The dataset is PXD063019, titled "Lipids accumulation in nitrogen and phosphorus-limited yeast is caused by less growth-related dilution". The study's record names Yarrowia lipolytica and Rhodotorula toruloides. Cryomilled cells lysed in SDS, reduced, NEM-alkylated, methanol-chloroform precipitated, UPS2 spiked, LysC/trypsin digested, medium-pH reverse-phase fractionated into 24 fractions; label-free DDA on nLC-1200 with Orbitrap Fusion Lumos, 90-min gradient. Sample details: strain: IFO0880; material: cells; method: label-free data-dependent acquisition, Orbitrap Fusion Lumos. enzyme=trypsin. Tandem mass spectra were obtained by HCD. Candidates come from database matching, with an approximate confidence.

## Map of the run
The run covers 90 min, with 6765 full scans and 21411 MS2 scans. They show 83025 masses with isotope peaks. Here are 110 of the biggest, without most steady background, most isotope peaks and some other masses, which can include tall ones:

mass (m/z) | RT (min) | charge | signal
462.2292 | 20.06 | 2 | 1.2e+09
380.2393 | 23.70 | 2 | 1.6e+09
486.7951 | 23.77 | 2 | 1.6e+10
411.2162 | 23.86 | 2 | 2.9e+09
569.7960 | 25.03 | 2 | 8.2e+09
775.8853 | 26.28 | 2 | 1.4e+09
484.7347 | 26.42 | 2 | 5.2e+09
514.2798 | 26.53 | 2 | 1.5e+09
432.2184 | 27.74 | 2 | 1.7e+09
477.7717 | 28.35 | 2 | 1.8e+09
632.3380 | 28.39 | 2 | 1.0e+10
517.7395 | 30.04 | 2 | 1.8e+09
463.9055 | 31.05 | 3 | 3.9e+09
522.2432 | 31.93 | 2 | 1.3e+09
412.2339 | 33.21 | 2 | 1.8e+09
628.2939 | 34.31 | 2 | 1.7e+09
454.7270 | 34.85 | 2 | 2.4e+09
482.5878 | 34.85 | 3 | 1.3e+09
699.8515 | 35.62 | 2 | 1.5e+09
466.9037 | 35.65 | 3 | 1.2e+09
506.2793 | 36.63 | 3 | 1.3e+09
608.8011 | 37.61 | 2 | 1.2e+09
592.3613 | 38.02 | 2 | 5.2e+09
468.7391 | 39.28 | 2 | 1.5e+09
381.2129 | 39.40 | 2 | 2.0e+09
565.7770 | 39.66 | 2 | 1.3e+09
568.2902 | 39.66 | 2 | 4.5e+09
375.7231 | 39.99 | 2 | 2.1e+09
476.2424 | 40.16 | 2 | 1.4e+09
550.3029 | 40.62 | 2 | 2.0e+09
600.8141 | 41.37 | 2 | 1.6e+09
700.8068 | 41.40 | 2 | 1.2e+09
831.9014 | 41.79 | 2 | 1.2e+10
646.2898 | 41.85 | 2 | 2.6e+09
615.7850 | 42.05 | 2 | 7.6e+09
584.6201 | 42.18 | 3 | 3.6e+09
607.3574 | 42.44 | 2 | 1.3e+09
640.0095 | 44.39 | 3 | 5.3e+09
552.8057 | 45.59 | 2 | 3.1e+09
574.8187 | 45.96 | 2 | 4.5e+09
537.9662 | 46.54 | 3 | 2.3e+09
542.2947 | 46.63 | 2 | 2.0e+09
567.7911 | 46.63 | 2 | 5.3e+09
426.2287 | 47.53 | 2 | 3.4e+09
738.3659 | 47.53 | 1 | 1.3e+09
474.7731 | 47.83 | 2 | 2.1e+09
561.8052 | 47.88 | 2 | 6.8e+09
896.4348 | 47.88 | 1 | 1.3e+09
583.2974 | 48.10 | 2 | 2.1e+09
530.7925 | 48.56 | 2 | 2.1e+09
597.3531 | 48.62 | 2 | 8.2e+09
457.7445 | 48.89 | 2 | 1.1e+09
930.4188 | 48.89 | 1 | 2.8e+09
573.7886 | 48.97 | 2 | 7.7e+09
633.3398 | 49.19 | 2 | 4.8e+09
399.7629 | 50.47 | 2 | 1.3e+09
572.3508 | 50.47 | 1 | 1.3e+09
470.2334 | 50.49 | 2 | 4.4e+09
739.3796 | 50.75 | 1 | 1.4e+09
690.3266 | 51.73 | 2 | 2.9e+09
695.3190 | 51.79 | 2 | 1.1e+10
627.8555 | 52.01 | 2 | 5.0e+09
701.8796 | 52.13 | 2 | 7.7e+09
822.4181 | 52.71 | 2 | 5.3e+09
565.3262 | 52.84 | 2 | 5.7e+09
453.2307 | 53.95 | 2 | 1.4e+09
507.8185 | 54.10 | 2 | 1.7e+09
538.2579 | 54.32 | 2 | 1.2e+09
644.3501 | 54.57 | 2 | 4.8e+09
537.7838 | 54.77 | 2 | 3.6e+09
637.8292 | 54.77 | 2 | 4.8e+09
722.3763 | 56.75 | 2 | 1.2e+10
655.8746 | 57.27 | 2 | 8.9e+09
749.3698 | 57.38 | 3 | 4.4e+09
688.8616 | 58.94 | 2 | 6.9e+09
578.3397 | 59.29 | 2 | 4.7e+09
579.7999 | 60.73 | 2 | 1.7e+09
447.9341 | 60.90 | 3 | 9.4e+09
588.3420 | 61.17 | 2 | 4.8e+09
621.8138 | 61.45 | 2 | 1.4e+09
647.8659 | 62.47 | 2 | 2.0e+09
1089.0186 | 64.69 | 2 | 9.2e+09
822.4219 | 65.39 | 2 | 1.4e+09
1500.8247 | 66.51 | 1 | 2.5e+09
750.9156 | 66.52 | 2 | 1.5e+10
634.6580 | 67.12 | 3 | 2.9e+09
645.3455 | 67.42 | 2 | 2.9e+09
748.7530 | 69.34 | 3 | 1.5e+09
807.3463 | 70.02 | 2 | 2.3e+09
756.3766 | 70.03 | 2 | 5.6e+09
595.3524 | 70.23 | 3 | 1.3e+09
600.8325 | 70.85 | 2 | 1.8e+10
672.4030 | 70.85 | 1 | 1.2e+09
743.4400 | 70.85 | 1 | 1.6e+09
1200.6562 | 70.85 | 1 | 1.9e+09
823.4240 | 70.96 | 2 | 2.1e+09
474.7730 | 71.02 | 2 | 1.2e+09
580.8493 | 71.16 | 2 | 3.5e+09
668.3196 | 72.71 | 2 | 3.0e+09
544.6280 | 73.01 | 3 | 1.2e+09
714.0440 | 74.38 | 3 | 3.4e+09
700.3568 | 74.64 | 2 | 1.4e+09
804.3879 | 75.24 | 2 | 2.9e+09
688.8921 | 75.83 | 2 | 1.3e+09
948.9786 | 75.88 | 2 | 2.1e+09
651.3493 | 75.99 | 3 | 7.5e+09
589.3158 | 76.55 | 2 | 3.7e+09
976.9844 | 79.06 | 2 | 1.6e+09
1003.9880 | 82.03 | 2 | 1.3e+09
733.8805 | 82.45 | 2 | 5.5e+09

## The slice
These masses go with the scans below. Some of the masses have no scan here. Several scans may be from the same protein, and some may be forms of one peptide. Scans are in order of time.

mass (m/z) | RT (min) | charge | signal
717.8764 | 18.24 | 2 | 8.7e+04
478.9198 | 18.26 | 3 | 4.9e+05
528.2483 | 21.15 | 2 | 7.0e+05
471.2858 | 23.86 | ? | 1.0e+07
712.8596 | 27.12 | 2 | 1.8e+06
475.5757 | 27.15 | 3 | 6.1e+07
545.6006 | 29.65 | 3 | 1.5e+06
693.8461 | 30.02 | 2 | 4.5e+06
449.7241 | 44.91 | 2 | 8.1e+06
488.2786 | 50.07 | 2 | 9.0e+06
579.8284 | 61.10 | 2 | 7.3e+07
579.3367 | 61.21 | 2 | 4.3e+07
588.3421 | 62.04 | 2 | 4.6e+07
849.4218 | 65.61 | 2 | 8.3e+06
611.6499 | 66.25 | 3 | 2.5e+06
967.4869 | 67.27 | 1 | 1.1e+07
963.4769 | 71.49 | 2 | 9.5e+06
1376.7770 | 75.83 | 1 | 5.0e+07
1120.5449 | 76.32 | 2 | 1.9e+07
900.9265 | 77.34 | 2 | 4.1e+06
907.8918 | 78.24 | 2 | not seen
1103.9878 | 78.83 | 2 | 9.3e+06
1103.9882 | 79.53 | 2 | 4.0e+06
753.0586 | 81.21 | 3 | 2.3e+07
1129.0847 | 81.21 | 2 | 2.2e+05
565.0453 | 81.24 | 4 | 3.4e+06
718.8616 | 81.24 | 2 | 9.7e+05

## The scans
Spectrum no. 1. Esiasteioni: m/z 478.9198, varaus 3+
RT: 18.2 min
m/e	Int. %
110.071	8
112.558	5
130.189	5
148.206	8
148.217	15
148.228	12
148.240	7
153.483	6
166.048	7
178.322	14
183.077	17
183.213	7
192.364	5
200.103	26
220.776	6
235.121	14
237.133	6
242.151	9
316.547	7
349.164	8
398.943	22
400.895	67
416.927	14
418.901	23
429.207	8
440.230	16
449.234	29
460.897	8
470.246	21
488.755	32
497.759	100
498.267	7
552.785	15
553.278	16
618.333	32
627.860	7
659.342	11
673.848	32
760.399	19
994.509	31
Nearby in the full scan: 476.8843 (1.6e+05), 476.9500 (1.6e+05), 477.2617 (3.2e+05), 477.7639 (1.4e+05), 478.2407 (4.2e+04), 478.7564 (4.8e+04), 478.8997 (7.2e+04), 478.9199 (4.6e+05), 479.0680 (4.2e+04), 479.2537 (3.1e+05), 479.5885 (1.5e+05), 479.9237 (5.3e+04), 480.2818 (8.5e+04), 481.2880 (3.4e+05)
Putative peptide: AQLQPHTSQTAPR
Confidence in the match: probable
Alternative assignments: -
Protein: tRNA-splicing endonuclease subunit Sen2 (FGENESH: predicted gene_1.336, A0A0K3C7M2)
Labelled peaks:
| m/z | ion |
|---|---|
| 110.071 | immonium H |
| 183.077 | b2-NH3+ |
| 200.103 | b2+ |
| 235.121 | PH internal |
| 242.151 | QL internal |
| 440.230 | y8-H2O++ |
| 449.234 | y8++ |
| 488.755 | y9-H2O++ |
| 497.759 | y9++ |
| 552.785 | y10-H2O++ |
| 553.278 | y10-NH3++ |
| 618.333 | y11++ |
| 659.342 | y6+ |
| 673.848 | y12-NH3++ |
| 760.399 | y7+ |
| 994.509 | y9+ |

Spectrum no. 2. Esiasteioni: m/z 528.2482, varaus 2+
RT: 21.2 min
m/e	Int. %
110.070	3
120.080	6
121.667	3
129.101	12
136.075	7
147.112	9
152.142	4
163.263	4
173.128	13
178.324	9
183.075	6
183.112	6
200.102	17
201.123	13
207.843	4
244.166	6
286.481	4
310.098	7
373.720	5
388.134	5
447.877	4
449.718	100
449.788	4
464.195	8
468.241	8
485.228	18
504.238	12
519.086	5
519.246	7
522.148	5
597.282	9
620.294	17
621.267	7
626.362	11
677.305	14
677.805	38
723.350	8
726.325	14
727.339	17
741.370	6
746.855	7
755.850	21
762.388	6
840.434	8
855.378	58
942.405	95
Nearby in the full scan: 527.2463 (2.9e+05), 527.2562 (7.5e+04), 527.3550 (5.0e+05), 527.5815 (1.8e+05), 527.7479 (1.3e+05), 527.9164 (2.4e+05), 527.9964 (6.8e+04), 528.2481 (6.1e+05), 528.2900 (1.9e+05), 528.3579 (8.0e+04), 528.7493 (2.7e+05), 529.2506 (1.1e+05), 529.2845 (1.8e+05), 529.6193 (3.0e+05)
Putative peptide: ISEEEASYK
Confidence in the match: probable
Alternative assignments: -
Protein: 40S ribosomal protein S4 (AAT19DRAFT_8696, A0A2T0AHZ5)
Labelled peaks:
| m/z | ion |
|---|---|
| 129.101 | y1-H2O+ |
| 136.075 | immonium Y |
| 147.112 | y1+ |
| 173.128 | a2+ |
| 183.112 | b2-H2O+ |
| 201.123 | b2+ |
| 388.134 | EEE internal |
| 468.241 | y4+ |
| 519.246 | precursor-H2O++ |
| 597.282 | y5+ |
| 726.325 | y6+ |
| 855.378 | y7+ |
| 942.405 | y8+ |

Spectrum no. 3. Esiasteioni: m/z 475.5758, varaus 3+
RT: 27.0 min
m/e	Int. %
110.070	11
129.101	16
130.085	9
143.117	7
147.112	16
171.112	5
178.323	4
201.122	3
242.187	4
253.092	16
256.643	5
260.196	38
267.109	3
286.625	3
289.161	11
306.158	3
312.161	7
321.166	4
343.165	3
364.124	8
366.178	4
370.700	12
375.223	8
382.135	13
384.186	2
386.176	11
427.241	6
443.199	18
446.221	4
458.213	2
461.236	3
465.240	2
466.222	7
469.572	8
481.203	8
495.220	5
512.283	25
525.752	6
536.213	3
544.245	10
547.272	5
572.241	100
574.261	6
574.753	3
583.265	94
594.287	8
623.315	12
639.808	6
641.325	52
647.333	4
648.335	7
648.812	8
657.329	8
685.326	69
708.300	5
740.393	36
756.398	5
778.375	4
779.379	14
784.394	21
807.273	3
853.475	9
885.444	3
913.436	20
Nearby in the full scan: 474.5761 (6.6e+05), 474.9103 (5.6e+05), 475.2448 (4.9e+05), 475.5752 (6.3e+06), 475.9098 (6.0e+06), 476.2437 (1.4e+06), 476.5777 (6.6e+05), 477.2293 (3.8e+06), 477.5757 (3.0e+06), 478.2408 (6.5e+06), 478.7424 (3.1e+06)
Putative peptide: RNDGELVEHDLK
Confidence in the match: confident
Alternative assignments: -
Protein: tRNA (guanine(37)-N1)-methyltransferase (FGENESH: predicted gene_9.475, A0A0K3CK22)
Labelled peaks:
| m/z | ion |
|---|---|
| 110.070 | immonium H |
| 129.101 | y1-H2O+ |
| 130.085 | y1-NH3+ |
| 147.112 | y1+ |
| 242.187 | y2-H2O+ |
| 253.092 | HD internal |
| 256.643 | y4++ |
| 260.196 | y2+ |
| 267.109 | EH internal |
| 286.625 | b5++ |
| 312.161 | y5-H2O++ |
| 321.166 | y5++ |
| 343.165 | b6++ |
| 364.124 | EHD-H2O internal |
| 366.178 | VEH internal |
| 370.700 | y6++ |
| 375.223 | y3+ |
| 382.135 | EHD internal |
| 384.186 | b7-NH3++ |
| 386.176 | b3+ |
| 427.241 | y7++ |
| 443.199 | b4+ |
| 469.572 | precursor-H2O+++ |
| 481.203 | VEHD internal |
| 495.220 | EHDL internal |
| 512.283 | y4+ |
| 525.752 | b9++ |
| 544.245 | a5+ |
| 572.241 | b5+ |
| 574.261 | b10-H2O++ |
| 574.753 | b10-NH3++ |
| 583.265 | b10++ |
| 623.315 | y5-H2O+ |
| 639.808 | b11++ |
| 641.325 | y5+ |
| 657.329 | a6+ |
| 685.326 | b6+ |
| 740.393 | y6+ |
| 756.398 | a7+ |
| 784.394 | b7+ |
| 853.475 | y7+ |
| 885.444 | a8+ |
| 913.436 | b8+ |

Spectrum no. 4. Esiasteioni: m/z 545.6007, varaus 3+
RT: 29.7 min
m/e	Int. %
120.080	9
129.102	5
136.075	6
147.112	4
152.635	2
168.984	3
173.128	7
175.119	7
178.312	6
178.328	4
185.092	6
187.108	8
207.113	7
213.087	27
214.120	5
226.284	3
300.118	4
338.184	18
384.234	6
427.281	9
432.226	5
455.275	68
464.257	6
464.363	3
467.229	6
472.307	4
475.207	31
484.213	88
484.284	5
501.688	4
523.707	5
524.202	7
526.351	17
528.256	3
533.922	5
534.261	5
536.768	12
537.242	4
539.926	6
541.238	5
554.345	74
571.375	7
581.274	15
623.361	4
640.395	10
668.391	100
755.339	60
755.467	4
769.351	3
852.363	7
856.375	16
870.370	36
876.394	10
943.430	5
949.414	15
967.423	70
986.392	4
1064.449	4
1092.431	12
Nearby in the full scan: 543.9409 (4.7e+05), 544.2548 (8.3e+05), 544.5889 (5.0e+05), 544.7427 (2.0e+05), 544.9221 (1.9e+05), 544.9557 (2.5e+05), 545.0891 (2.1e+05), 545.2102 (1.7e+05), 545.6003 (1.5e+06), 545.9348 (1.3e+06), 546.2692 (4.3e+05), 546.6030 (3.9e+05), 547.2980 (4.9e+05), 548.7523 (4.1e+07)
Putative peptide: RGIGAVNPDSSNEYR
Confidence in the match: confident
Alternative assignments: -
Protein: tRNA (guanine(37)-N1)-methyltransferase (FGENESH: predicted gene_9.475, A0A0K3CK22)
Labelled peaks:
| m/z | ion |
|---|---|
| 136.075 | immonium Y |
| 175.119 | y1+ |
| 185.092 | PD-CO internal |
| 213.087 | PD internal |
| 214.120 | VN internal |
| 338.184 | y2+ |
| 384.234 | b4+ |
| 427.281 | a5+ |
| 432.226 | b9-NH3++ |
| 455.275 | b5+ |
| 467.229 | y3+ |
| 475.207 | y8-H2O++ |
| 484.213 | y8++ |
| 526.351 | a6+ |
| 539.926 | precursor-NH3+++ |
| 541.238 | y9++ |
| 554.345 | b6+ |
| 581.274 | y4+ |
| 640.395 | a7+ |
| 668.391 | b7+ |
| 755.339 | y6+ |
| 852.363 | y7-H2O+ |
| 870.370 | y7+ |
| 949.414 | y8-H2O+ |
| 967.423 | y8+ |
| 1064.449 | y9-NH3+ |

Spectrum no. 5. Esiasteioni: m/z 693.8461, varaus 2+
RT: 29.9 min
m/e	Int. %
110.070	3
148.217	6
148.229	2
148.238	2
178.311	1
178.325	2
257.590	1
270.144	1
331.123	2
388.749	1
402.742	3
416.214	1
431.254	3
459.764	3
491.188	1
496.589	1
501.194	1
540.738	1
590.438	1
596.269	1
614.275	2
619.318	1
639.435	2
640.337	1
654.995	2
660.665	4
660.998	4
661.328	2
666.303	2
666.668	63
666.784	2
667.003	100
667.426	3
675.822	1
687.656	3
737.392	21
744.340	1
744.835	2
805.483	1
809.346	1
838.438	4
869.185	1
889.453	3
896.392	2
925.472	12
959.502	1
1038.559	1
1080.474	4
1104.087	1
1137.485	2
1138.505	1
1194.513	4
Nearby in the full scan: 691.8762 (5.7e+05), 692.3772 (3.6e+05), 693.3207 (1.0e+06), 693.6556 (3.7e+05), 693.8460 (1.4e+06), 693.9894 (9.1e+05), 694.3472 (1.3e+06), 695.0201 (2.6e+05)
Putative peptide: SSSSLSTPPSSPPR
Confidence in the match: probable
Alternative assignments: -
Protein: FGENESH: predicted gene_5.294 protein (FGENESH: predicted gene_5.294, A0A0K3CDB3)
Labelled peaks:
| m/z | ion |
|---|---|
| 331.123 | b4-H2O+ |
| 640.337 | y6+ |
| 737.392 | y7+ |
| 838.438 | y8+ |
| 925.472 | y9+ |
| 1038.559 | y10+ |

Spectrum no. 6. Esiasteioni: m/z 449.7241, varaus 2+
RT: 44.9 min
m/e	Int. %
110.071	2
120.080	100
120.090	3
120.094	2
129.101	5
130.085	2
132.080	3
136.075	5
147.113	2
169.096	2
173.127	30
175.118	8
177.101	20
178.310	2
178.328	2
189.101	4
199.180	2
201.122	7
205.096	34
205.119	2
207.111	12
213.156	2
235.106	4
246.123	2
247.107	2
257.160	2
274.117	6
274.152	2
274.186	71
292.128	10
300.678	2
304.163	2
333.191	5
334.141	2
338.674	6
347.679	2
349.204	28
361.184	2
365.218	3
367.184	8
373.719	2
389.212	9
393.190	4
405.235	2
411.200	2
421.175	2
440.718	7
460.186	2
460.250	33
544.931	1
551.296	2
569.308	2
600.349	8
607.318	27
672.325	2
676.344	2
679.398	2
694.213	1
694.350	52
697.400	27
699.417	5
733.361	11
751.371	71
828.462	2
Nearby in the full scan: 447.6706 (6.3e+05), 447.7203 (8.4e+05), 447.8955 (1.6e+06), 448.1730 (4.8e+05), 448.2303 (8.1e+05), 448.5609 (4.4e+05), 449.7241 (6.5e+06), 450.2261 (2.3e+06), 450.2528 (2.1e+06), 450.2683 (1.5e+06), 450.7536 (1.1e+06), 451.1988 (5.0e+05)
Putative peptide: FGSFADVR
Confidence in the match: confident
Alternative assignments: -
Protein: Phospholipase (AAT19DRAFT_16814, A0A2T0A4I3)
Labelled peaks:
| m/z | ion |
|---|---|
| 120.080 | immonium F |
| 175.118 | y1+ |
| 177.101 | a2+ |
| 205.096 | b2+ |
| 207.111 | SF-CO internal |
| 235.106 | SF internal |
| 257.160 | y2-NH3+ |
| 274.117 | b3-H2O+ |
| 274.186 | y2+ |
| 292.128 | b3+ |
| 304.163 | y5++ |
| 334.141 | FAD internal |
| 338.674 | y6-H2O++ |
| 347.679 | y6++ |
| 367.184 | y7-H2O++ |
| 389.212 | y3+ |
| 440.718 | precursor-H2O++ |
| 460.250 | y4+ |
| 607.318 | y5+ |
| 676.344 | y6-H2O+ |
| 694.350 | y6+ |
| 733.361 | y7-H2O+ |
| 751.371 | y7+ |

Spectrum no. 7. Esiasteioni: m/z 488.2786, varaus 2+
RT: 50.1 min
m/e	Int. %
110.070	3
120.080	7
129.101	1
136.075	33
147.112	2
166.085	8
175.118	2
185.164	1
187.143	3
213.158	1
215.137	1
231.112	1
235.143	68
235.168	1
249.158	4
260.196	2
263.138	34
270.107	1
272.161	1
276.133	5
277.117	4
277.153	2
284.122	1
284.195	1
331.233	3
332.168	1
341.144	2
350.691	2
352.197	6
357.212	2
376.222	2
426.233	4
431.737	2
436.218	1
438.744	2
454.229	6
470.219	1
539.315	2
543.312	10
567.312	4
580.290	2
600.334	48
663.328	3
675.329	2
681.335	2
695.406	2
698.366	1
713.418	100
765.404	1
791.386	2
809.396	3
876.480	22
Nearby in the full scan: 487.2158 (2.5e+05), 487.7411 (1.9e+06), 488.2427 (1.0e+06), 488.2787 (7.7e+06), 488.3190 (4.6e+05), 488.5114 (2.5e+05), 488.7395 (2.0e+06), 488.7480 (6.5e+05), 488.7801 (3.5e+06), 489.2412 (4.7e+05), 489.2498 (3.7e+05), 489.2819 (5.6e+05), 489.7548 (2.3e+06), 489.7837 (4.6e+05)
Putative peptide: VYLGPDALK
Confidence in the match: confident
Alternative assignments: -
Protein: Phospholipase (AAT19DRAFT_16814, A0A2T0A4I3)
Labelled peaks:
| m/z | ion |
|---|---|
| 129.101 | y1-H2O+ |
| 136.075 | immonium Y |
| 147.112 | y1+ |
| 235.143 | a2+ |
| 249.158 | YL-CO internal |
| 260.196 | y2+ |
| 263.138 | b2+ |
| 270.107 | GPD internal |
| 272.161 | y5++ |
| 277.153 | YL internal |
| 284.122 | PDA internal |
| 331.233 | y3+ |
| 341.144 | GPDA internal |
| 357.212 | y7++ |
| 376.222 | b3+ |
| 438.744 | y8++ |
| 543.312 | y5+ |
| 600.334 | y6+ |
| 695.406 | y7-H2O+ |
| 713.418 | y7+ |
| 876.480 | y8+ |

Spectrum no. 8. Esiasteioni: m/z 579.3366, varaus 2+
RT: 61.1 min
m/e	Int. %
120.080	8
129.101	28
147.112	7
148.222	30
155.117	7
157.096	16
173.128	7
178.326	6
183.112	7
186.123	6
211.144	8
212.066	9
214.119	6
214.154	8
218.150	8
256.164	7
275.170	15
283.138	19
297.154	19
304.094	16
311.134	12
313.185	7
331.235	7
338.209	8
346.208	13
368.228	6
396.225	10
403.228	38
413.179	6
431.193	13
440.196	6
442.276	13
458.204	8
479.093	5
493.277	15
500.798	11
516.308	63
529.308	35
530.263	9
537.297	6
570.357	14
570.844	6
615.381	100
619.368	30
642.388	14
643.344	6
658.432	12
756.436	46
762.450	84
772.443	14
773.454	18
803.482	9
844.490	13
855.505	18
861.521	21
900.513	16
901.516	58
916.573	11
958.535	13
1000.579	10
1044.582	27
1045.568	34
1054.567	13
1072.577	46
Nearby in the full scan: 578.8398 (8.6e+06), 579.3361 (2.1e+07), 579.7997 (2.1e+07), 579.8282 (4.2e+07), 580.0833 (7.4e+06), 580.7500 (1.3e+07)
Putative peptide: LS(-18.01)NVFVIGAGAK
Confidence in the match: probable
Alternative assignments: -
Protein: 40S ribosomal protein S4 (AAT19DRAFT_8696, A0A2T0AHZ5)
Labelled peaks:
| m/z | ion |
|---|---|
| 120.080 | immonium F |
| 129.101 | y1-H2O+ |
| 147.112 | y1+ |
| 155.117 | a2+ |
| 183.112 | b2+ |
| 218.150 | y2+ |
| 275.170 | y3+ |
| 283.138 | S(-18.01)NV internal |
| 297.154 | b3+ |
| 346.208 | y4+ |
| 368.228 | a4+ |
| 396.225 | b4+ |
| 403.228 | y5+ |
| 516.308 | y6+ |
| 615.381 | y7+ |
| 762.450 | y8+ |
| 844.490 | y9-NH3+ |
| 861.521 | y9+ |
| 958.535 | y10-NH3+ |
| 1044.582 | y11+ |

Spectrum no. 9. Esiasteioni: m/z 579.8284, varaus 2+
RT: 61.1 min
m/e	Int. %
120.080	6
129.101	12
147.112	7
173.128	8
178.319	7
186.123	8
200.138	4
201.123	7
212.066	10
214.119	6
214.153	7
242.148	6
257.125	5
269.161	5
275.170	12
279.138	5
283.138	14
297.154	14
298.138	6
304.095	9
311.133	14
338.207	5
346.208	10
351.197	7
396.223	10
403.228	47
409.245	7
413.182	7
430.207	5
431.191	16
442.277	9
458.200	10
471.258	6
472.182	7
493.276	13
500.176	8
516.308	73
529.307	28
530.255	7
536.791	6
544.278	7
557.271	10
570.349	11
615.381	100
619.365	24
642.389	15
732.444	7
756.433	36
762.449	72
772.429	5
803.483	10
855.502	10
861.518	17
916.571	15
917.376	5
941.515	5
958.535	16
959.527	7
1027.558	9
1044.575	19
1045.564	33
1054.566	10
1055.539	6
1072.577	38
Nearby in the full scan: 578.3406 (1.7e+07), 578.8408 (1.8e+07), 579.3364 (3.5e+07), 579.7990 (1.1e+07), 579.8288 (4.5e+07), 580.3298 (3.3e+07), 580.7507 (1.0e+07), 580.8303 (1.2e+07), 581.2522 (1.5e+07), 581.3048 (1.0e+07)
Relative to scan 8, the neutral mass is about 0.98 Da heavier. The peaks in common include that scan's y1+, y3+, y4+, y5+, y6+, y7+, y8+ and y9+. Shifted by that mass: scan 8's b3+ to 298.138, y11+ to 1045.564.
Putative peptide: LSN(-17.03)VFVIGAGAK
Confidence in the match: likely
Alternative assignments: -
Protein: 40S ribosomal protein S4 (AAT19DRAFT_8696, A0A2T0AHZ5), if the peptide is right
Labelled peaks:
| m/z | ion |
|---|---|
| 120.080 | immonium F |
| 129.101 | y1-H2O+ |
| 147.112 | y1+ |
| 173.128 | a2+ |
| 200.138 | y2-H2O+ |
| 201.123 | b2+ |
| 242.148 | IGA internal |
| 257.125 | GAGA internal |
| 275.170 | y3+ |
| 298.138 | b3+ |
| 346.208 | y4+ |
| 403.228 | y5+ |
| 431.191 | SN(-17.03)VF internal |
| 471.258 | y10-NH3++ |
| 516.308 | y6+ |
| 544.278 | b5+ |
| 615.381 | y7+ |
| 756.433 | b7+ |
| 762.449 | y8+ |
| 861.518 | y9+ |
| 941.515 | b10+ |
| 958.535 | y10+ |
| 1027.558 | y11-H2O+ |
| 1045.564 | y11+ |

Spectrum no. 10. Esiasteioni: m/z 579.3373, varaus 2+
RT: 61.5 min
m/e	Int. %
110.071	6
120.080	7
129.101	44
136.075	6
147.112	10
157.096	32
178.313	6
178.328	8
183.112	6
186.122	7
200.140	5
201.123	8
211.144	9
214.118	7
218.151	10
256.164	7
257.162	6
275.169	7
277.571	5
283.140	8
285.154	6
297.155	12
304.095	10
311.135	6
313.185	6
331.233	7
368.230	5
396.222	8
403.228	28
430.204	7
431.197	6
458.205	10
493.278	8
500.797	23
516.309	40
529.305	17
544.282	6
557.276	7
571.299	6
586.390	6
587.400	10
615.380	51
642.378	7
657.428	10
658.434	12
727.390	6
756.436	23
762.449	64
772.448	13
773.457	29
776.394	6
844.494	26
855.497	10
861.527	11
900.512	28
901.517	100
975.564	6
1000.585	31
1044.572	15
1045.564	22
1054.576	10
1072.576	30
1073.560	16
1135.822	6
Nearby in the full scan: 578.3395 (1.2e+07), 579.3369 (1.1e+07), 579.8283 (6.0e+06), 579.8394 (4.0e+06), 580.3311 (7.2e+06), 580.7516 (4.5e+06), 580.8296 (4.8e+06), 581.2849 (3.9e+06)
The same precursor as scan 8 and at about the same time. Recurring here: scan 8's y1+, y2+, y3+, y5+, y6+, y7+, y8+ and y11+.
Putative peptide: LS(-18.01)NVFVIGAGAK
Confidence in the match: probable
Alternative assignments: -
Protein: 40S ribosomal protein S4 (AAT19DRAFT_8696, A0A2T0AHZ5)
Labelled peaks:
| m/z | ion |
|---|---|
| 120.080 | immonium F |
| 129.101 | y1-H2O+ |
| 147.112 | y1+ |
| 183.112 | b2+ |
| 200.140 | y2-H2O+ |
| 201.123 | y2-NH3+ |
| 218.151 | y2+ |
| 257.162 | y3-H2O+ |
| 275.169 | y3+ |
| 283.140 | S(-18.01)NV internal |
| 297.155 | b3+ |
| 368.230 | a4+ |
| 396.222 | b4+ |
| 403.228 | y5+ |
| 430.204 | S(-18.01)NVF internal |
| 516.309 | y6+ |
| 615.380 | y7+ |
| 762.449 | y8+ |
| 844.494 | y9-NH3+ |
| 975.564 | y10+ |
| 1044.572 | y11+ |

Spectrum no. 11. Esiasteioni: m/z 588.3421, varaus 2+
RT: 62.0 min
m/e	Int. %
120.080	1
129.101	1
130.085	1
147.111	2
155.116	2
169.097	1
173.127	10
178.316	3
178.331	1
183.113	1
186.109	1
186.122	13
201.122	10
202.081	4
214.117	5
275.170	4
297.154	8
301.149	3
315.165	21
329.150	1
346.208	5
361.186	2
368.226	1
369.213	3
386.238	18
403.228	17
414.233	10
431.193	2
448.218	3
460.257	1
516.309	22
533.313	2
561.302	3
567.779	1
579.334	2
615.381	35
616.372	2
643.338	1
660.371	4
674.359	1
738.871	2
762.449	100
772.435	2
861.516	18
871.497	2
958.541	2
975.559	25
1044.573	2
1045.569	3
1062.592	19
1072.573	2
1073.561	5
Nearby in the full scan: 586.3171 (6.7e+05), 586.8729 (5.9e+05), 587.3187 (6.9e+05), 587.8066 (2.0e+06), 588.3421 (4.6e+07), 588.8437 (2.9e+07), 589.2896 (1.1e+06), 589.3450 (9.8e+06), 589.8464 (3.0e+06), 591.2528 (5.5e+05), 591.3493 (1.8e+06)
Relative to scan 10, the neutral mass is about 18.01 Da heavier. Shared peaks include that scan's y1+, y3+, y5+, y6+, y7+, y8+ and y10+. Moved by the same mass: scan 10's b2+ to 201.122, b3+ to 315.165, b4+ to 414.233, y11+ to 1062.592.
Putative peptide: LSNVFVIGAGAK
Confidence in the match: confident
Alternative assignments: -
Protein: 40S ribosomal protein S4 (AAT19DRAFT_8696, A0A2T0AHZ5)
Labelled peaks:
| m/z | ion |
|---|---|
| 120.080 | immonium F |
| 129.101 | y1-H2O+ |
| 130.085 | y1-NH3+ |
| 147.111 | y1+ |
| 173.127 | a2+ |
| 183.113 | b2-H2O+ |
| 186.122 | NV-CO internal |
| 201.122 | b2+ |
| 202.081 | SN internal |
| 214.117 | NV internal |
| 275.170 | y3+ |
| 297.154 | b3-H2O+ |
| 301.149 | SNV internal |
| 315.165 | b3+ |
| 346.208 | y4+ |
| 361.186 | NVF internal |
| 386.238 | a4+ |
| 403.228 | y5+ |
| 414.233 | b4+ |
| 448.218 | SNVF internal |
| 460.257 | NVFV internal |
| 516.309 | y6+ |
| 561.302 | b5+ |
| 579.334 | precursor-H2O++ |
| 615.381 | y7+ |
| 643.338 | b6-NH3+ |
| 660.371 | b6+ |
| 762.449 | y8+ |
| 861.516 | y9+ |
| 958.541 | b10+ |
| 975.559 | y10+ |
| 1044.573 | y11-H2O+ |
| 1045.569 | y11-NH3+ |
| 1062.592 | y11+ |

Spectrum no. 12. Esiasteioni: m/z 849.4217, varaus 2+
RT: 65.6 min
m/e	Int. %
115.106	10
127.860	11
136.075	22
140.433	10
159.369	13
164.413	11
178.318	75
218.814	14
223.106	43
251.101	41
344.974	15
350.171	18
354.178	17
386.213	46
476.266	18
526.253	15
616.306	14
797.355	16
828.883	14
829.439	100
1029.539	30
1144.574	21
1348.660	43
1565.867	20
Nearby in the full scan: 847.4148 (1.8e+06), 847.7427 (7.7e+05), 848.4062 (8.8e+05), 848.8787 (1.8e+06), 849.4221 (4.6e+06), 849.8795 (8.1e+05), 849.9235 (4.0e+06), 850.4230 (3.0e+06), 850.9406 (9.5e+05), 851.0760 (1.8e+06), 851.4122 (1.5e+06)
Putative peptide: SYVGFDSLPQQIESK
Confidence in the match: probable
Alternative assignments: -
Protein: RHTO0S15e04170g1_1 (RHTO0S_15e04170g, A0A061BDC1)
Labelled peaks:
| m/z | ion |
|---|---|
| 136.075 | immonium Y |
| 223.106 | a2+ |
| 251.101 | b2+ |
| 350.171 | b3+ |
| 476.266 | y4+ |
| 829.439 | y7+ |
| 1029.539 | y9+ |
| 1144.574 | y10+ |
| 1348.660 | y12+ |

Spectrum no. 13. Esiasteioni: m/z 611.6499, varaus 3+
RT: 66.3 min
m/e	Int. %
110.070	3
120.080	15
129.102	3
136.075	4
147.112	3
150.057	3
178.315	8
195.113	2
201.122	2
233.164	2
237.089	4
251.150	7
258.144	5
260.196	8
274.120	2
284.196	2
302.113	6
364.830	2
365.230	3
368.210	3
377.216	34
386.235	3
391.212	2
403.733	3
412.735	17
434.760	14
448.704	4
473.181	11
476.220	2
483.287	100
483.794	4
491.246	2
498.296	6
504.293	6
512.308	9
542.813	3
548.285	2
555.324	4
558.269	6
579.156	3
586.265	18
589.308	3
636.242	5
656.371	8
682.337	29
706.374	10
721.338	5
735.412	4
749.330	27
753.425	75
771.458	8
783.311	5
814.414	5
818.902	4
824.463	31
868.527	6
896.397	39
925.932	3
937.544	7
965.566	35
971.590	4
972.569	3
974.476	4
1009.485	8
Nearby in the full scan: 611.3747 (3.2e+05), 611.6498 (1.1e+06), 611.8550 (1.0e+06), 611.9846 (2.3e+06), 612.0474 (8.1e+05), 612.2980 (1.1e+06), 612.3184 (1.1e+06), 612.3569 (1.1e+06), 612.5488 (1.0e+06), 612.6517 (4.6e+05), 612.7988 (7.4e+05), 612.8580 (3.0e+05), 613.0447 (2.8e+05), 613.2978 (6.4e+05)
Putative peptide: IHAC(+47.98)LYFIAPTGHTLK
Confidence in the match: probable
Alternative assignments: -
Protein: RHTO0S15e04170g1_1 (RHTO0S_15e04170g, A0A061BDC1)
Labelled peaks:
| m/z | ion |
|---|---|
| 110.070 | immonium H |
| 120.080 | immonium F |
| 129.102 | y1-H2O+ |
| 136.075 | immonium Y |
| 147.112 | y1+ |
| 251.150 | b2+ |
| 260.196 | y2+ |
| 368.210 | y7-H2O++ |
| 377.216 | y7++ |
| 403.733 | y8-H2O++ |
| 412.735 | y8++ |
| 448.704 | b7++ |
| 473.181 | b4+ |
| 542.813 | y10++ |
| 555.324 | y5+ |
| 558.269 | a5+ |
| 586.265 | b5+ |
| 656.371 | y6+ |
| 721.338 | a6+ |
| 735.412 | y7-H2O+ |
| 749.330 | b6+ |
| 753.425 | y7+ |
| 824.463 | y8+ |
| 896.397 | b7+ |
| 937.544 | y9+ |
| 1009.485 | b8+ |

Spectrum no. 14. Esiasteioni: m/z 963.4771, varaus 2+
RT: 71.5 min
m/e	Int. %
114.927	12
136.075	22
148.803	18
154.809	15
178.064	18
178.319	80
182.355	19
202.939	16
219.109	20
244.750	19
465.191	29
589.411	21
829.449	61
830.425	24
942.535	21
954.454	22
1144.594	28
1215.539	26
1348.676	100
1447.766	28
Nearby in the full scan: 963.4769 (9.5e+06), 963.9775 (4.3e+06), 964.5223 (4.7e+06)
Compared with scan 12, the neutral mass is about 228.11 Da heavier. Recurring here: that scan's y7+, y10+ and y12+.
Putative peptide: LN(+0.98)SYVGFDSLPQQIESK
Confidence in the match: probable
Alternative assignments: -
Protein: RHTO0S15e04170g1_1 (RHTO0S_15e04170g, A0A061BDC1)
Labelled peaks:
| m/z | ion |
|---|---|
| 136.075 | immonium Y |
| 829.449 | y7+ |
| 942.535 | y8+ |
| 1144.594 | y10+ |
| 1348.676 | y12+ |
| 1447.766 | y13+ |

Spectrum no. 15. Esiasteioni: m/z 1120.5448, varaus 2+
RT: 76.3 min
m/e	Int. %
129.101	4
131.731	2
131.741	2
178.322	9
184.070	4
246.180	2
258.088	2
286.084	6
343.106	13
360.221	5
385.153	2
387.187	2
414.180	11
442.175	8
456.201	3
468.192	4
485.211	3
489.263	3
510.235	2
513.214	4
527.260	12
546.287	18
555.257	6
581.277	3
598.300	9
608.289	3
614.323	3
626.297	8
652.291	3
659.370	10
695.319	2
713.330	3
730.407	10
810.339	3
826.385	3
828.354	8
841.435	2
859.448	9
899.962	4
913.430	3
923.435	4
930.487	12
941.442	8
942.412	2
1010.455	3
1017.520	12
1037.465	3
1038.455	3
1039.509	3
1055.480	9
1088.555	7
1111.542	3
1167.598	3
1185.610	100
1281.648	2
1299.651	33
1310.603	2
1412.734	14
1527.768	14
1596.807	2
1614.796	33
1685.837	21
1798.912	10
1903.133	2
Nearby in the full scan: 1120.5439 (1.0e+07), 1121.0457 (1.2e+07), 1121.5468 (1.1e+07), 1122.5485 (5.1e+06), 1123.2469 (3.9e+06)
Putative peptide: GC(+125.05)GVLASDLNPASAEALGENVK
Confidence in the match: confident
Alternative assignments: -
Protein: tRNA (guanine(37)-N1)-methyltransferase (FGENESH: predicted gene_9.475, A0A0K3CK22)
Labelled peaks:
| m/z | ion |
|---|---|
| 129.101 | y1-H2O+ |
| 246.180 | y2+ |
| 258.088 | a2+ |
| 286.084 | b2+ |
| 343.106 | b3+ |
| 360.221 | y3+ |
| 385.153 | C(+125.05)GV internal |
| 387.187 | LASD internal |
| 414.180 | a4+ |
| 442.175 | b4+ |
| 489.263 | y4+ |
| 527.260 | a5+ |
| 546.287 | y5+ |
| 555.257 | b5+ |
| 598.300 | a6+ |
| 608.289 | b6-H2O+ |
| 626.297 | b6+ |
| 659.370 | y6+ |
| 695.319 | b7-H2O+ |
| 713.330 | b7+ |
| 730.407 | y7+ |
| 810.339 | b8-H2O+ |
| 828.354 | b8+ |
| 841.435 | y8-H2O+ |
| 859.448 | y8+ |
| 899.962 | y18++ |
| 923.435 | b9-H2O+ |
| 930.487 | y9+ |
| 941.442 | b9+ |
| 1017.520 | y10+ |
| 1037.465 | b10-H2O+ |
| 1038.455 | b10-NH3+ |
| 1055.480 | b10+ |
| 1088.555 | y11+ |
| 1111.542 | precursor-H2O++ |
| 1167.598 | y12-H2O+ |
| 1185.610 | y12+ |
| 1281.648 | y13-H2O+ |
| 1299.651 | y13+ |
| 1310.603 | b13+ |
| 1412.734 | y14+ |
| 1527.768 | y15+ |
| 1614.796 | y16+ |
| 1685.837 | y17+ |
| 1798.912 | y18+ |

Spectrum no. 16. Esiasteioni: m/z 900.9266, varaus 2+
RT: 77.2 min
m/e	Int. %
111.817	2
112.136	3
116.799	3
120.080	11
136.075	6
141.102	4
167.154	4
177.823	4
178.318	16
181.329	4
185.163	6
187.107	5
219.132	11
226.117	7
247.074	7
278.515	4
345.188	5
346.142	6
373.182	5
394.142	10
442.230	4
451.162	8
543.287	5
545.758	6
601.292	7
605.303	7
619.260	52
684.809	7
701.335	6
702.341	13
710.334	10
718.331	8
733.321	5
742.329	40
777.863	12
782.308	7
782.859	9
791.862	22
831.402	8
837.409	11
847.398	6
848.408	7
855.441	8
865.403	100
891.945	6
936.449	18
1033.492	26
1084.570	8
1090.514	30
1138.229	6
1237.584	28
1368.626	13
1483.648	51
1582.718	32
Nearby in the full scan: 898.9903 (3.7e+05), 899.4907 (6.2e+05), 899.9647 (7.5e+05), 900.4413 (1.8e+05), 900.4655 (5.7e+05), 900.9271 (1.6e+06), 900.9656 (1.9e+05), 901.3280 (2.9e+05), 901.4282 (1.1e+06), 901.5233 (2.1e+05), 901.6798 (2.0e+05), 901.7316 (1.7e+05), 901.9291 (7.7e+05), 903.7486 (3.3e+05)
Putative peptide: VRTDETYPAGFMDVIS
Confidence in the match: confident
Alternative assignments: -
Protein: 40S ribosomal protein S4 (AAT19DRAFT_8696, A0A2T0AHZ5)
Labelled peaks:
| m/z | ion |
|---|---|
| 120.080 | immonium F |
| 136.075 | immonium Y |
| 219.132 | y2+ |
| 226.117 | PAG internal |
| 247.074 | MD internal |
| 346.142 | MDV internal |
| 373.182 | RTD internal |
| 394.142 | FMD internal |
| 451.162 | GFMD internal |
| 545.758 | b10++ |
| 601.292 | b5+ |
| 684.809 | b12++ |
| 702.341 | b6+ |
| 733.321 | b13-H2O++ |
| 742.329 | b13++ |
| 782.859 | b14-H2O++ |
| 791.862 | b14++ |
| 837.409 | a7+ |
| 847.398 | b7-H2O+ |
| 848.408 | b15++ |
| 865.403 | b7+ |
| 936.449 | y9+ |
| 1033.492 | b9+ |
| 1090.514 | b10+ |
| 1237.584 | b11+ |
| 1368.626 | b12+ |
| 1483.648 | b13+ |
| 1582.718 | b14+ |

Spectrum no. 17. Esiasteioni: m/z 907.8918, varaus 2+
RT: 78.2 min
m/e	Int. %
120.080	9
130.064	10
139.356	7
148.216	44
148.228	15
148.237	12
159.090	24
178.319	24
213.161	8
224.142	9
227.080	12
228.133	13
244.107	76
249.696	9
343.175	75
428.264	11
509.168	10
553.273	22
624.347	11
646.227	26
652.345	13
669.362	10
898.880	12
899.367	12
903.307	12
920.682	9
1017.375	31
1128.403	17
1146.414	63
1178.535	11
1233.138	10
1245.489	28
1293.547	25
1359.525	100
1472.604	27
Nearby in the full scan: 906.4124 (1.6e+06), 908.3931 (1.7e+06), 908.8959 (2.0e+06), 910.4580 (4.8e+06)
Putative peptide: WGVINVENEQHC(+125.05)DF
Confidence in the match: confident
Alternative assignments: -
Protein: RHTO0S15e04170g1_1 (RHTO0S_15e04170g, A0A061BDC1)
Labelled peaks:
| m/z | ion |
|---|---|
| 120.080 | immonium F |
| 159.090 | immonium W |
| 213.161 | VI internal |
| 228.133 | IN internal |
| 244.107 | b2+ |
| 343.175 | b3+ |
| 509.168 | y3+ |
| 553.273 | b5-NH3+ |
| 646.227 | y4+ |
| 652.345 | b6-NH3+ |
| 669.362 | b6+ |
| 898.880 | precursor-H2O++ |
| 899.367 | precursor-NH3++ |
| 1017.375 | y7+ |
| 1128.403 | y8-H2O+ |
| 1146.414 | y8+ |
| 1245.489 | y9+ |
| 1359.525 | y10+ |
| 1472.604 | y11+ |

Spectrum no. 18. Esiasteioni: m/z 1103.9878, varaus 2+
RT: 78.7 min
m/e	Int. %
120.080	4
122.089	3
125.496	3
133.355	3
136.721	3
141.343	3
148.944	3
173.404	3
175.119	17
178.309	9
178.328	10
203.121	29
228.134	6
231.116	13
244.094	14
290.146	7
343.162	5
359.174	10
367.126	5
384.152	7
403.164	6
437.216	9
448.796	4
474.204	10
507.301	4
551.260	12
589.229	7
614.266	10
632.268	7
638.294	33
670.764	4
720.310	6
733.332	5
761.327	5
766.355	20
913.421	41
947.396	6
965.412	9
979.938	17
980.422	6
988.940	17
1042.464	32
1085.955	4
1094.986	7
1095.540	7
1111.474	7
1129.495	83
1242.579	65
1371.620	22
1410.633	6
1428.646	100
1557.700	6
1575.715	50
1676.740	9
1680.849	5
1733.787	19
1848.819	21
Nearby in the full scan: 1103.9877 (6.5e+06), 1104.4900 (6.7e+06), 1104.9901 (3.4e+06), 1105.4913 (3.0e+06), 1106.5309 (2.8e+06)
Putative peptide: MVQDGTFGELSEFQSNFDR
Confidence in the match: confident
Alternative assignments: -
Protein: FGENESH: predicted gene_1.392 protein (FGENESH: predicted gene_1.392, A0A0K3CBL4)
Labelled peaks:
| m/z | ion |
|---|---|
| 120.080 | immonium F |
| 175.119 | y1+ |
| 203.121 | a2+ |
| 228.134 | VQ internal |
| 231.116 | b2+ |
| 244.094 | QD internal |
| 290.146 | y2+ |
| 343.162 | VQD internal |
| 359.174 | b3+ |
| 437.216 | y3+ |
| 474.204 | b4+ |
| 551.260 | y4+ |
| 614.266 | b6-H2O+ |
| 632.268 | b6+ |
| 638.294 | y5+ |
| 761.327 | b7-H2O+ |
| 766.355 | y6+ |
| 913.421 | y7+ |
| 947.396 | b9-H2O+ |
| 965.412 | b9+ |
| 979.938 | y17-H2O++ |
| 980.422 | y17-NH3++ |
| 988.940 | y17++ |
| 1042.464 | y8+ |
| 1094.986 | precursor-H2O++ |
| 1111.474 | y9-H2O+ |
| 1129.495 | y9+ |
| 1242.579 | y10+ |
| 1371.620 | y11+ |
| 1410.633 | y12-H2O+ |
| 1428.646 | y12+ |
| 1557.700 | y13-H2O+ |
| 1575.715 | y13+ |
| 1733.787 | y15+ |
| 1848.819 | y16+ |

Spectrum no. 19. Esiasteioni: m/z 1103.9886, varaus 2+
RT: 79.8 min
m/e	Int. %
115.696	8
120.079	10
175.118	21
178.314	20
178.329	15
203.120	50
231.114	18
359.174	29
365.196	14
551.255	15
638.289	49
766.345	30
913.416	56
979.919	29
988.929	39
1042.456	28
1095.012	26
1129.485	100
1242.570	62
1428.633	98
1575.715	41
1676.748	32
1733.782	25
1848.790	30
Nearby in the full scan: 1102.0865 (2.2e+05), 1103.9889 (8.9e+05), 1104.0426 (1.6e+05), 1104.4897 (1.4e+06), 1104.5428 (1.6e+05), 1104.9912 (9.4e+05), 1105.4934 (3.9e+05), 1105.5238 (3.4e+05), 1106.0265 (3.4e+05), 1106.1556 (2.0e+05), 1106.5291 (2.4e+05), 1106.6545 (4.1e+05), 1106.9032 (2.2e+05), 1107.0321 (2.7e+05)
Same precursor as scan 18. Recurring here: that scan's y7+, y8+, y9+, y10+, y12+, y15+, y16+ and y17++.
Putative peptide: MVQDGTFGELSEFQSNFDR
Confidence in the match: confident
Alternative assignments: -
Protein: FGENESH: predicted gene_1.392 protein (FGENESH: predicted gene_1.392, A0A0K3CBL4)
Labelled peaks:
| m/z | ion |
|---|---|
| 120.079 | immonium F |
| 175.118 | y1+ |
| 203.120 | a2+ |
| 231.114 | b2+ |
| 359.174 | b3+ |
| 551.255 | y4+ |
| 638.289 | y5+ |
| 766.345 | y6+ |
| 913.416 | y7+ |
| 979.919 | y17-H2O++ |
| 988.929 | y17++ |
| 1042.456 | y8+ |
| 1129.485 | y9+ |
| 1242.570 | y10+ |
| 1428.633 | y12+ |
| 1676.748 | y14+ |
| 1733.782 | y15+ |
| 1848.790 | y16+ |

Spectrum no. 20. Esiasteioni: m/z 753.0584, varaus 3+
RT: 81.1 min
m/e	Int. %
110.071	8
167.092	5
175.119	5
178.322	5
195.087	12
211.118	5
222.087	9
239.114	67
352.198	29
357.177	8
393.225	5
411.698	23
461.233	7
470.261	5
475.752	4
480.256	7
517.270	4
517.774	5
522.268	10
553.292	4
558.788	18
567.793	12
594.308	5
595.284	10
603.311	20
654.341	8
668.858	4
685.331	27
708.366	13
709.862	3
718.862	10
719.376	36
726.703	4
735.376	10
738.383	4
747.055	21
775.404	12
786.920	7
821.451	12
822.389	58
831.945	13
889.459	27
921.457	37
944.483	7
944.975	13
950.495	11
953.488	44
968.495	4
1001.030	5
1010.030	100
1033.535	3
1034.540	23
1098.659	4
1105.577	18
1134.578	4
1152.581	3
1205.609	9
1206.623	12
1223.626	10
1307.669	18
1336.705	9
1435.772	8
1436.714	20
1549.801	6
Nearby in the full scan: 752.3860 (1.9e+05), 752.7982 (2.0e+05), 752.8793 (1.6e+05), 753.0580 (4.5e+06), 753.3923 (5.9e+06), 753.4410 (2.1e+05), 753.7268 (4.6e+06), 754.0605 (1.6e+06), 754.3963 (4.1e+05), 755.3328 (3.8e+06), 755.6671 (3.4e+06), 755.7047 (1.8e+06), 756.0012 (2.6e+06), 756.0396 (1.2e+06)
Putative peptide: THLQDLIETTALVHYEAFR
Confidence in the match: confident
Alternative assignments: -
Protein: RHTO0S15e04170g1_1 (RHTO0S_15e04170g, A0A061BDC1)
Labelled peaks:
| m/z | ion |
|---|---|
| 110.071 | immonium H |
| 175.119 | y1+ |
| 211.118 | a2+ |
| 239.114 | b2+ |
| 352.198 | b3+ |
| 357.177 | LQD internal |
| 393.225 | y3+ |
| 411.698 | y6++ |
| 461.233 | y7++ |
| 470.261 | LQDL internal |
| 475.752 | b8++ |
| 480.256 | b4+ |
| 517.270 | b9-H2O++ |
| 517.774 | y8++ |
| 522.268 | y4+ |
| 553.292 | y9++ |
| 567.793 | b10-H2O++ |
| 595.284 | b5+ |
| 603.311 | b11-H2O++ |
| 654.341 | y11++ |
| 668.858 | b12++ |
| 685.331 | y5+ |
| 708.366 | b6+ |
| 709.862 | y12-H2O++ |
| 718.862 | y12++ |
| 719.376 | y18+++ |
| 747.055 | precursor-H2O+++ |
| 775.404 | y13++ |
| 786.920 | b14++ |
| 821.451 | b7+ |
| 822.389 | y6+ |
| 831.945 | y14++ |
| 889.459 | y15++ |
| 921.457 | y7+ |
| 944.483 | y16-H2O++ |
| 944.975 | y16-NH3++ |
| 950.495 | b8+ |
| 953.488 | y16++ |
| 968.495 | b17++ |
| 1001.030 | y17-H2O++ |
| 1010.030 | y17++ |
| 1033.535 | b9-H2O+ |
| 1034.540 | y8+ |
| 1105.577 | y9+ |
| 1134.578 | b10-H2O+ |
| 1152.581 | b10+ |
| 1205.609 | b11-H2O+ |
| 1206.623 | y10+ |
| 1223.626 | b11+ |
| 1307.669 | y11+ |
| 1336.705 | b12+ |
| 1435.772 | b13+ |
| 1436.714 | y12+ |
| 1549.801 | y13+ |

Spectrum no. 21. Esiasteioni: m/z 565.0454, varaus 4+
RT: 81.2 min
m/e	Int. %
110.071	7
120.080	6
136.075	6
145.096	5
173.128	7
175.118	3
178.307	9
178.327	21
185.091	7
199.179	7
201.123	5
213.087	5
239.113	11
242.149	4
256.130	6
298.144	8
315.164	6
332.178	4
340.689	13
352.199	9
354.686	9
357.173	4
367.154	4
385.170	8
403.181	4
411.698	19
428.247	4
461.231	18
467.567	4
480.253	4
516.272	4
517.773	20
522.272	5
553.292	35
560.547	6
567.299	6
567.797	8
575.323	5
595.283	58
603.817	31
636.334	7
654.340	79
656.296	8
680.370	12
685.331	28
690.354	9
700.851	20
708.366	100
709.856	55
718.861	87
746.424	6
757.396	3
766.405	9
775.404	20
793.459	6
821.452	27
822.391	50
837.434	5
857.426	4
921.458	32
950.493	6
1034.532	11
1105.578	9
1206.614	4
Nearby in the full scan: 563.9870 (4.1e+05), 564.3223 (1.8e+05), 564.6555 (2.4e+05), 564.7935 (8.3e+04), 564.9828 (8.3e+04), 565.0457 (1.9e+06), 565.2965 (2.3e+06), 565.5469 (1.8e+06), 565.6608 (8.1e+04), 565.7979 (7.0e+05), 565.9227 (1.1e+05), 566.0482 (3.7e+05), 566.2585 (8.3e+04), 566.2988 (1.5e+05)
The same neutral mass as scan 20, in a different charge state and at about the same time. Shared peaks include scan 20's y8+, y8++, y9+, y9++, y10+, y11++, y12++ and y13++.
Putative peptide: THLQDLIETTALVHYEAFR
Confidence in the match: confident
Alternative assignments: -
Protein: RHTO0S15e04170g1_1 (RHTO0S_15e04170g, A0A061BDC1)
Labelled peaks:
| m/z | ion |
|---|---|
| 110.071 | immonium H |
| 120.080 | immonium F |
| 136.075 | immonium Y |
| 175.118 | y1+ |
| 239.113 | b2+ |
| 242.149 | LQ internal |
| 298.144 | b5++ |
| 352.199 | b3+ |
| 354.686 | b6++ |
| 357.173 | LQD internal |
| 403.181 | y6-NH3++ |
| 411.698 | y6++ |
| 461.231 | y7++ |
| 480.253 | b4+ |
| 517.773 | y8++ |
| 522.272 | y4+ |
| 553.292 | y9++ |
| 560.547 | precursor-H2O++++ |
| 567.797 | b10-H2O++ |
| 595.283 | b5+ |
| 603.817 | y10++ |
| 654.340 | y11++ |
| 680.370 | a6+ |
| 685.331 | y5+ |
| 690.354 | b6-H2O+ |
| 708.366 | b6+ |
| 709.856 | y12-H2O++ |
| 718.861 | y12++ |
| 766.405 | y13-H2O++ |
| 775.404 | y13++ |
| 793.459 | a7+ |
| 821.452 | b7+ |
| 822.391 | y6+ |
| 921.458 | y7+ |
| 950.493 | b8+ |
| 1034.532 | y8+ |
| 1105.578 | y9+ |
| 1206.614 | y10+ |

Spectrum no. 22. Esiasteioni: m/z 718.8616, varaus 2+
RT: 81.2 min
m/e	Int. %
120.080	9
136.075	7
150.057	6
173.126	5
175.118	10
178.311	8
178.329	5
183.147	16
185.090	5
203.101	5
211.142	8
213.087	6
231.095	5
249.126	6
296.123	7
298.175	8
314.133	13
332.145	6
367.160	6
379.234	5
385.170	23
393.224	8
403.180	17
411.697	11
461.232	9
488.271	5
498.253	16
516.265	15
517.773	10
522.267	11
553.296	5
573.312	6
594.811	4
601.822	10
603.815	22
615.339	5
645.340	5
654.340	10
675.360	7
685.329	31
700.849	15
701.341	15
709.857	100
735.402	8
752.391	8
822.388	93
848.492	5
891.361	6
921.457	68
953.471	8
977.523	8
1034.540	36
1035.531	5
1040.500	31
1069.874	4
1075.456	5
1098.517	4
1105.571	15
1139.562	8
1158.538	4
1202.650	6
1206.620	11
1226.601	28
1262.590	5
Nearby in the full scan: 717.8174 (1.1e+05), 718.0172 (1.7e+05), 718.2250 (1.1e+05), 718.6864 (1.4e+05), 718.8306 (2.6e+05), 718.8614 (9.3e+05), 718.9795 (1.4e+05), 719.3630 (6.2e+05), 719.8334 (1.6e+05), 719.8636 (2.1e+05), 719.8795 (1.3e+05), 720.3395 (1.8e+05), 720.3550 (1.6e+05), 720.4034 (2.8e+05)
Compared with scan 21, this peptide measures about 820.44 Da lighter. The two peak together, so the shorter may have broken off the longer in the ion source. The peaks in common include that scan's y7++, y8+, y8++, y9+, y9++, y10+, y10++ and y11++.
Putative peptide: ETTALVHYEAFR
Confidence in the match: confident
Alternative assignments: -
Protein: RHTO0S15e04170g1_1 (RHTO0S_15e04170g, A0A061BDC1)
Labelled peaks:
| m/z | ion |
|---|---|
| 120.080 | immonium F |
| 136.075 | immonium Y |
| 175.118 | y1+ |
| 203.101 | a2+ |
| 213.087 | b2-H2O+ |
| 231.095 | b2+ |
| 314.133 | b3-H2O+ |
| 332.145 | b3+ |
| 385.170 | b4-H2O+ |
| 393.224 | y3+ |
| 403.180 | b4+ |
| 411.697 | y6++ |
| 461.232 | y7++ |
| 488.271 | a5+ |
| 498.253 | b5-H2O+ |
| 516.265 | b5+ |
| 517.773 | y8++ |
| 522.267 | y4+ |
| 553.296 | y9++ |
| 594.811 | y10-H2O++ |
| 603.815 | y10++ |
| 615.339 | b6+ |
| 645.340 | y11-H2O++ |
| 654.340 | y11++ |
| 685.329 | y5+ |
| 709.857 | precursor-H2O++ |
| 752.391 | b7+ |
| 822.388 | y6+ |
| 921.457 | y7+ |
| 1034.540 | y8+ |
| 1105.571 | y9+ |
| 1206.620 | y10+ |

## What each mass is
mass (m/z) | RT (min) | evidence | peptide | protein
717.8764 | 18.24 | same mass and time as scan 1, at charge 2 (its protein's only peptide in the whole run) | AQLQPHTSQTAPR | tRNA-splicing endonuclease subunit Sen2 (A0A0K3C7M2) (rests on one peptide)
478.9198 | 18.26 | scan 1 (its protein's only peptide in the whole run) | AQLQPHTSQTAPR | tRNA-splicing endonuclease subunit Sen2 (A0A0K3C7M2) (rests on one peptide)
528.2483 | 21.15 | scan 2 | ISEEEASYK | 40S ribosomal protein S4 (A0A2T0AHZ5)
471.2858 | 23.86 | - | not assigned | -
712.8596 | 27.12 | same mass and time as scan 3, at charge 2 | RNDGELVEHDLK | tRNA (guanine(37)-N1)-methyltransferase (A0A0K3CK22)
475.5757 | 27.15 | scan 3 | RNDGELVEHDLK | tRNA (guanine(37)-N1)-methyltransferase (A0A0K3CK22)
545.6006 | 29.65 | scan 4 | RGIGAVNPDSSNEYR | tRNA (guanine(37)-N1)-methyltransferase (A0A0K3CK22)
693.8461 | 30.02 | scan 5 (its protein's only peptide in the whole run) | SSSSLSTPPSSPPR | FGENESH: predicted gene_5.294 protein (A0A0K3CDB3) (rests on one peptide)
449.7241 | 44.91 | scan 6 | FGSFADVR | Phospholipase (A0A2T0A4I3)
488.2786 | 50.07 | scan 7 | VYLGPDALK | Phospholipase (A0A2T0A4I3)
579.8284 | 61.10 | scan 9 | LSN(-17.03)VFVIGAGAK (uncertain) | 40S ribosomal protein S4 (A0A2T0AHZ5), if the peptide is right
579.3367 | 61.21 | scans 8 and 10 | LS(-18.01)NVFVIGAGAK | 40S ribosomal protein S4 (A0A2T0AHZ5)
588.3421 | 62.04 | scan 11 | LSNVFVIGAGAK | 40S ribosomal protein S4 (A0A2T0AHZ5)
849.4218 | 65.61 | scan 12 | SYVGFDSLPQQIESK | RHTO0S15e04170g1_1 (A0A061BDC1)
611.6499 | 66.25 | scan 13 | IHAC(+47.98)LYFIAPTGHTLK | RHTO0S15e04170g1_1 (A0A061BDC1)
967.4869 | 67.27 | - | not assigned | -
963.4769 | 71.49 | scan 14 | LN(+0.98)SYVGFDSLPQQIESK | RHTO0S15e04170g1_1 (A0A061BDC1)
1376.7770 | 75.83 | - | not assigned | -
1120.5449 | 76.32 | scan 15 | GC(+125.05)GVLASDLNPASAEALGENVK | tRNA (guanine(37)-N1)-methyltransferase (A0A0K3CK22)
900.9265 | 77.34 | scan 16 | VRTDETYPAGFMDVIS | 40S ribosomal protein S4 (A0A2T0AHZ5)
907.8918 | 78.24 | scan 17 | WGVINVENEQHC(+125.05)DF | RHTO0S15e04170g1_1 (A0A061BDC1)
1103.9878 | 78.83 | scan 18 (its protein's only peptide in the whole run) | MVQDGTFGELSEFQSNFDR | FGENESH: predicted gene_1.392 protein (A0A0K3CBL4) (rests on one peptide)
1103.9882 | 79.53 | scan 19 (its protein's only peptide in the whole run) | MVQDGTFGELSEFQSNFDR | FGENESH: predicted gene_1.392 protein (A0A0K3CBL4) (rests on one peptide)
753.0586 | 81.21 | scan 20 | THLQDLIETTALVHYEAFR | RHTO0S15e04170g1_1 (A0A061BDC1)
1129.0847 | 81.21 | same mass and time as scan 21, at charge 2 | THLQDLIETTALVHYEAFR | RHTO0S15e04170g1_1 (A0A061BDC1)
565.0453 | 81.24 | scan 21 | THLQDLIETTALVHYEAFR | RHTO0S15e04170g1_1 (A0A061BDC1)
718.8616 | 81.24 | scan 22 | ETTALVHYEAFR | RHTO0S15e04170g1_1 (A0A061BDC1)

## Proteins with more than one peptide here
- Scans 2, 8, 10, 11 and 16: 3 peptides of 40S ribosomal protein S4 (AAT19DRAFT_8696, A0A2T0AHZ5). These scans cover residues 76-91, 114-122 and 222-233 of its 264 residues. Scan 9 may belong here too.
- Scans 3, 4 and 15: 3 peptides of tRNA (guanine(37)-N1)-methyltransferase (FGENESH: predicted gene_9.475, A0A0K3CK22). These scans cover residues 41-55, 77-88 and 236-257 of its 465 residues.
- Scans 6 and 7: 2 peptides of Phospholipase (AAT19DRAFT_16814, A0A2T0A4I3). These scans cover residues 57-64 and 527-535 of its 851 residues.
- Scans 12, 13, 14, 17, 20, 21 and 22: 6 peptides of RHTO0S15e04170g1_1 (RHTO0S_15e04170g, A0A061BDC1). These scans cover residues 15-31, 148-163, 260-273 and 283-301 of its 321 residues.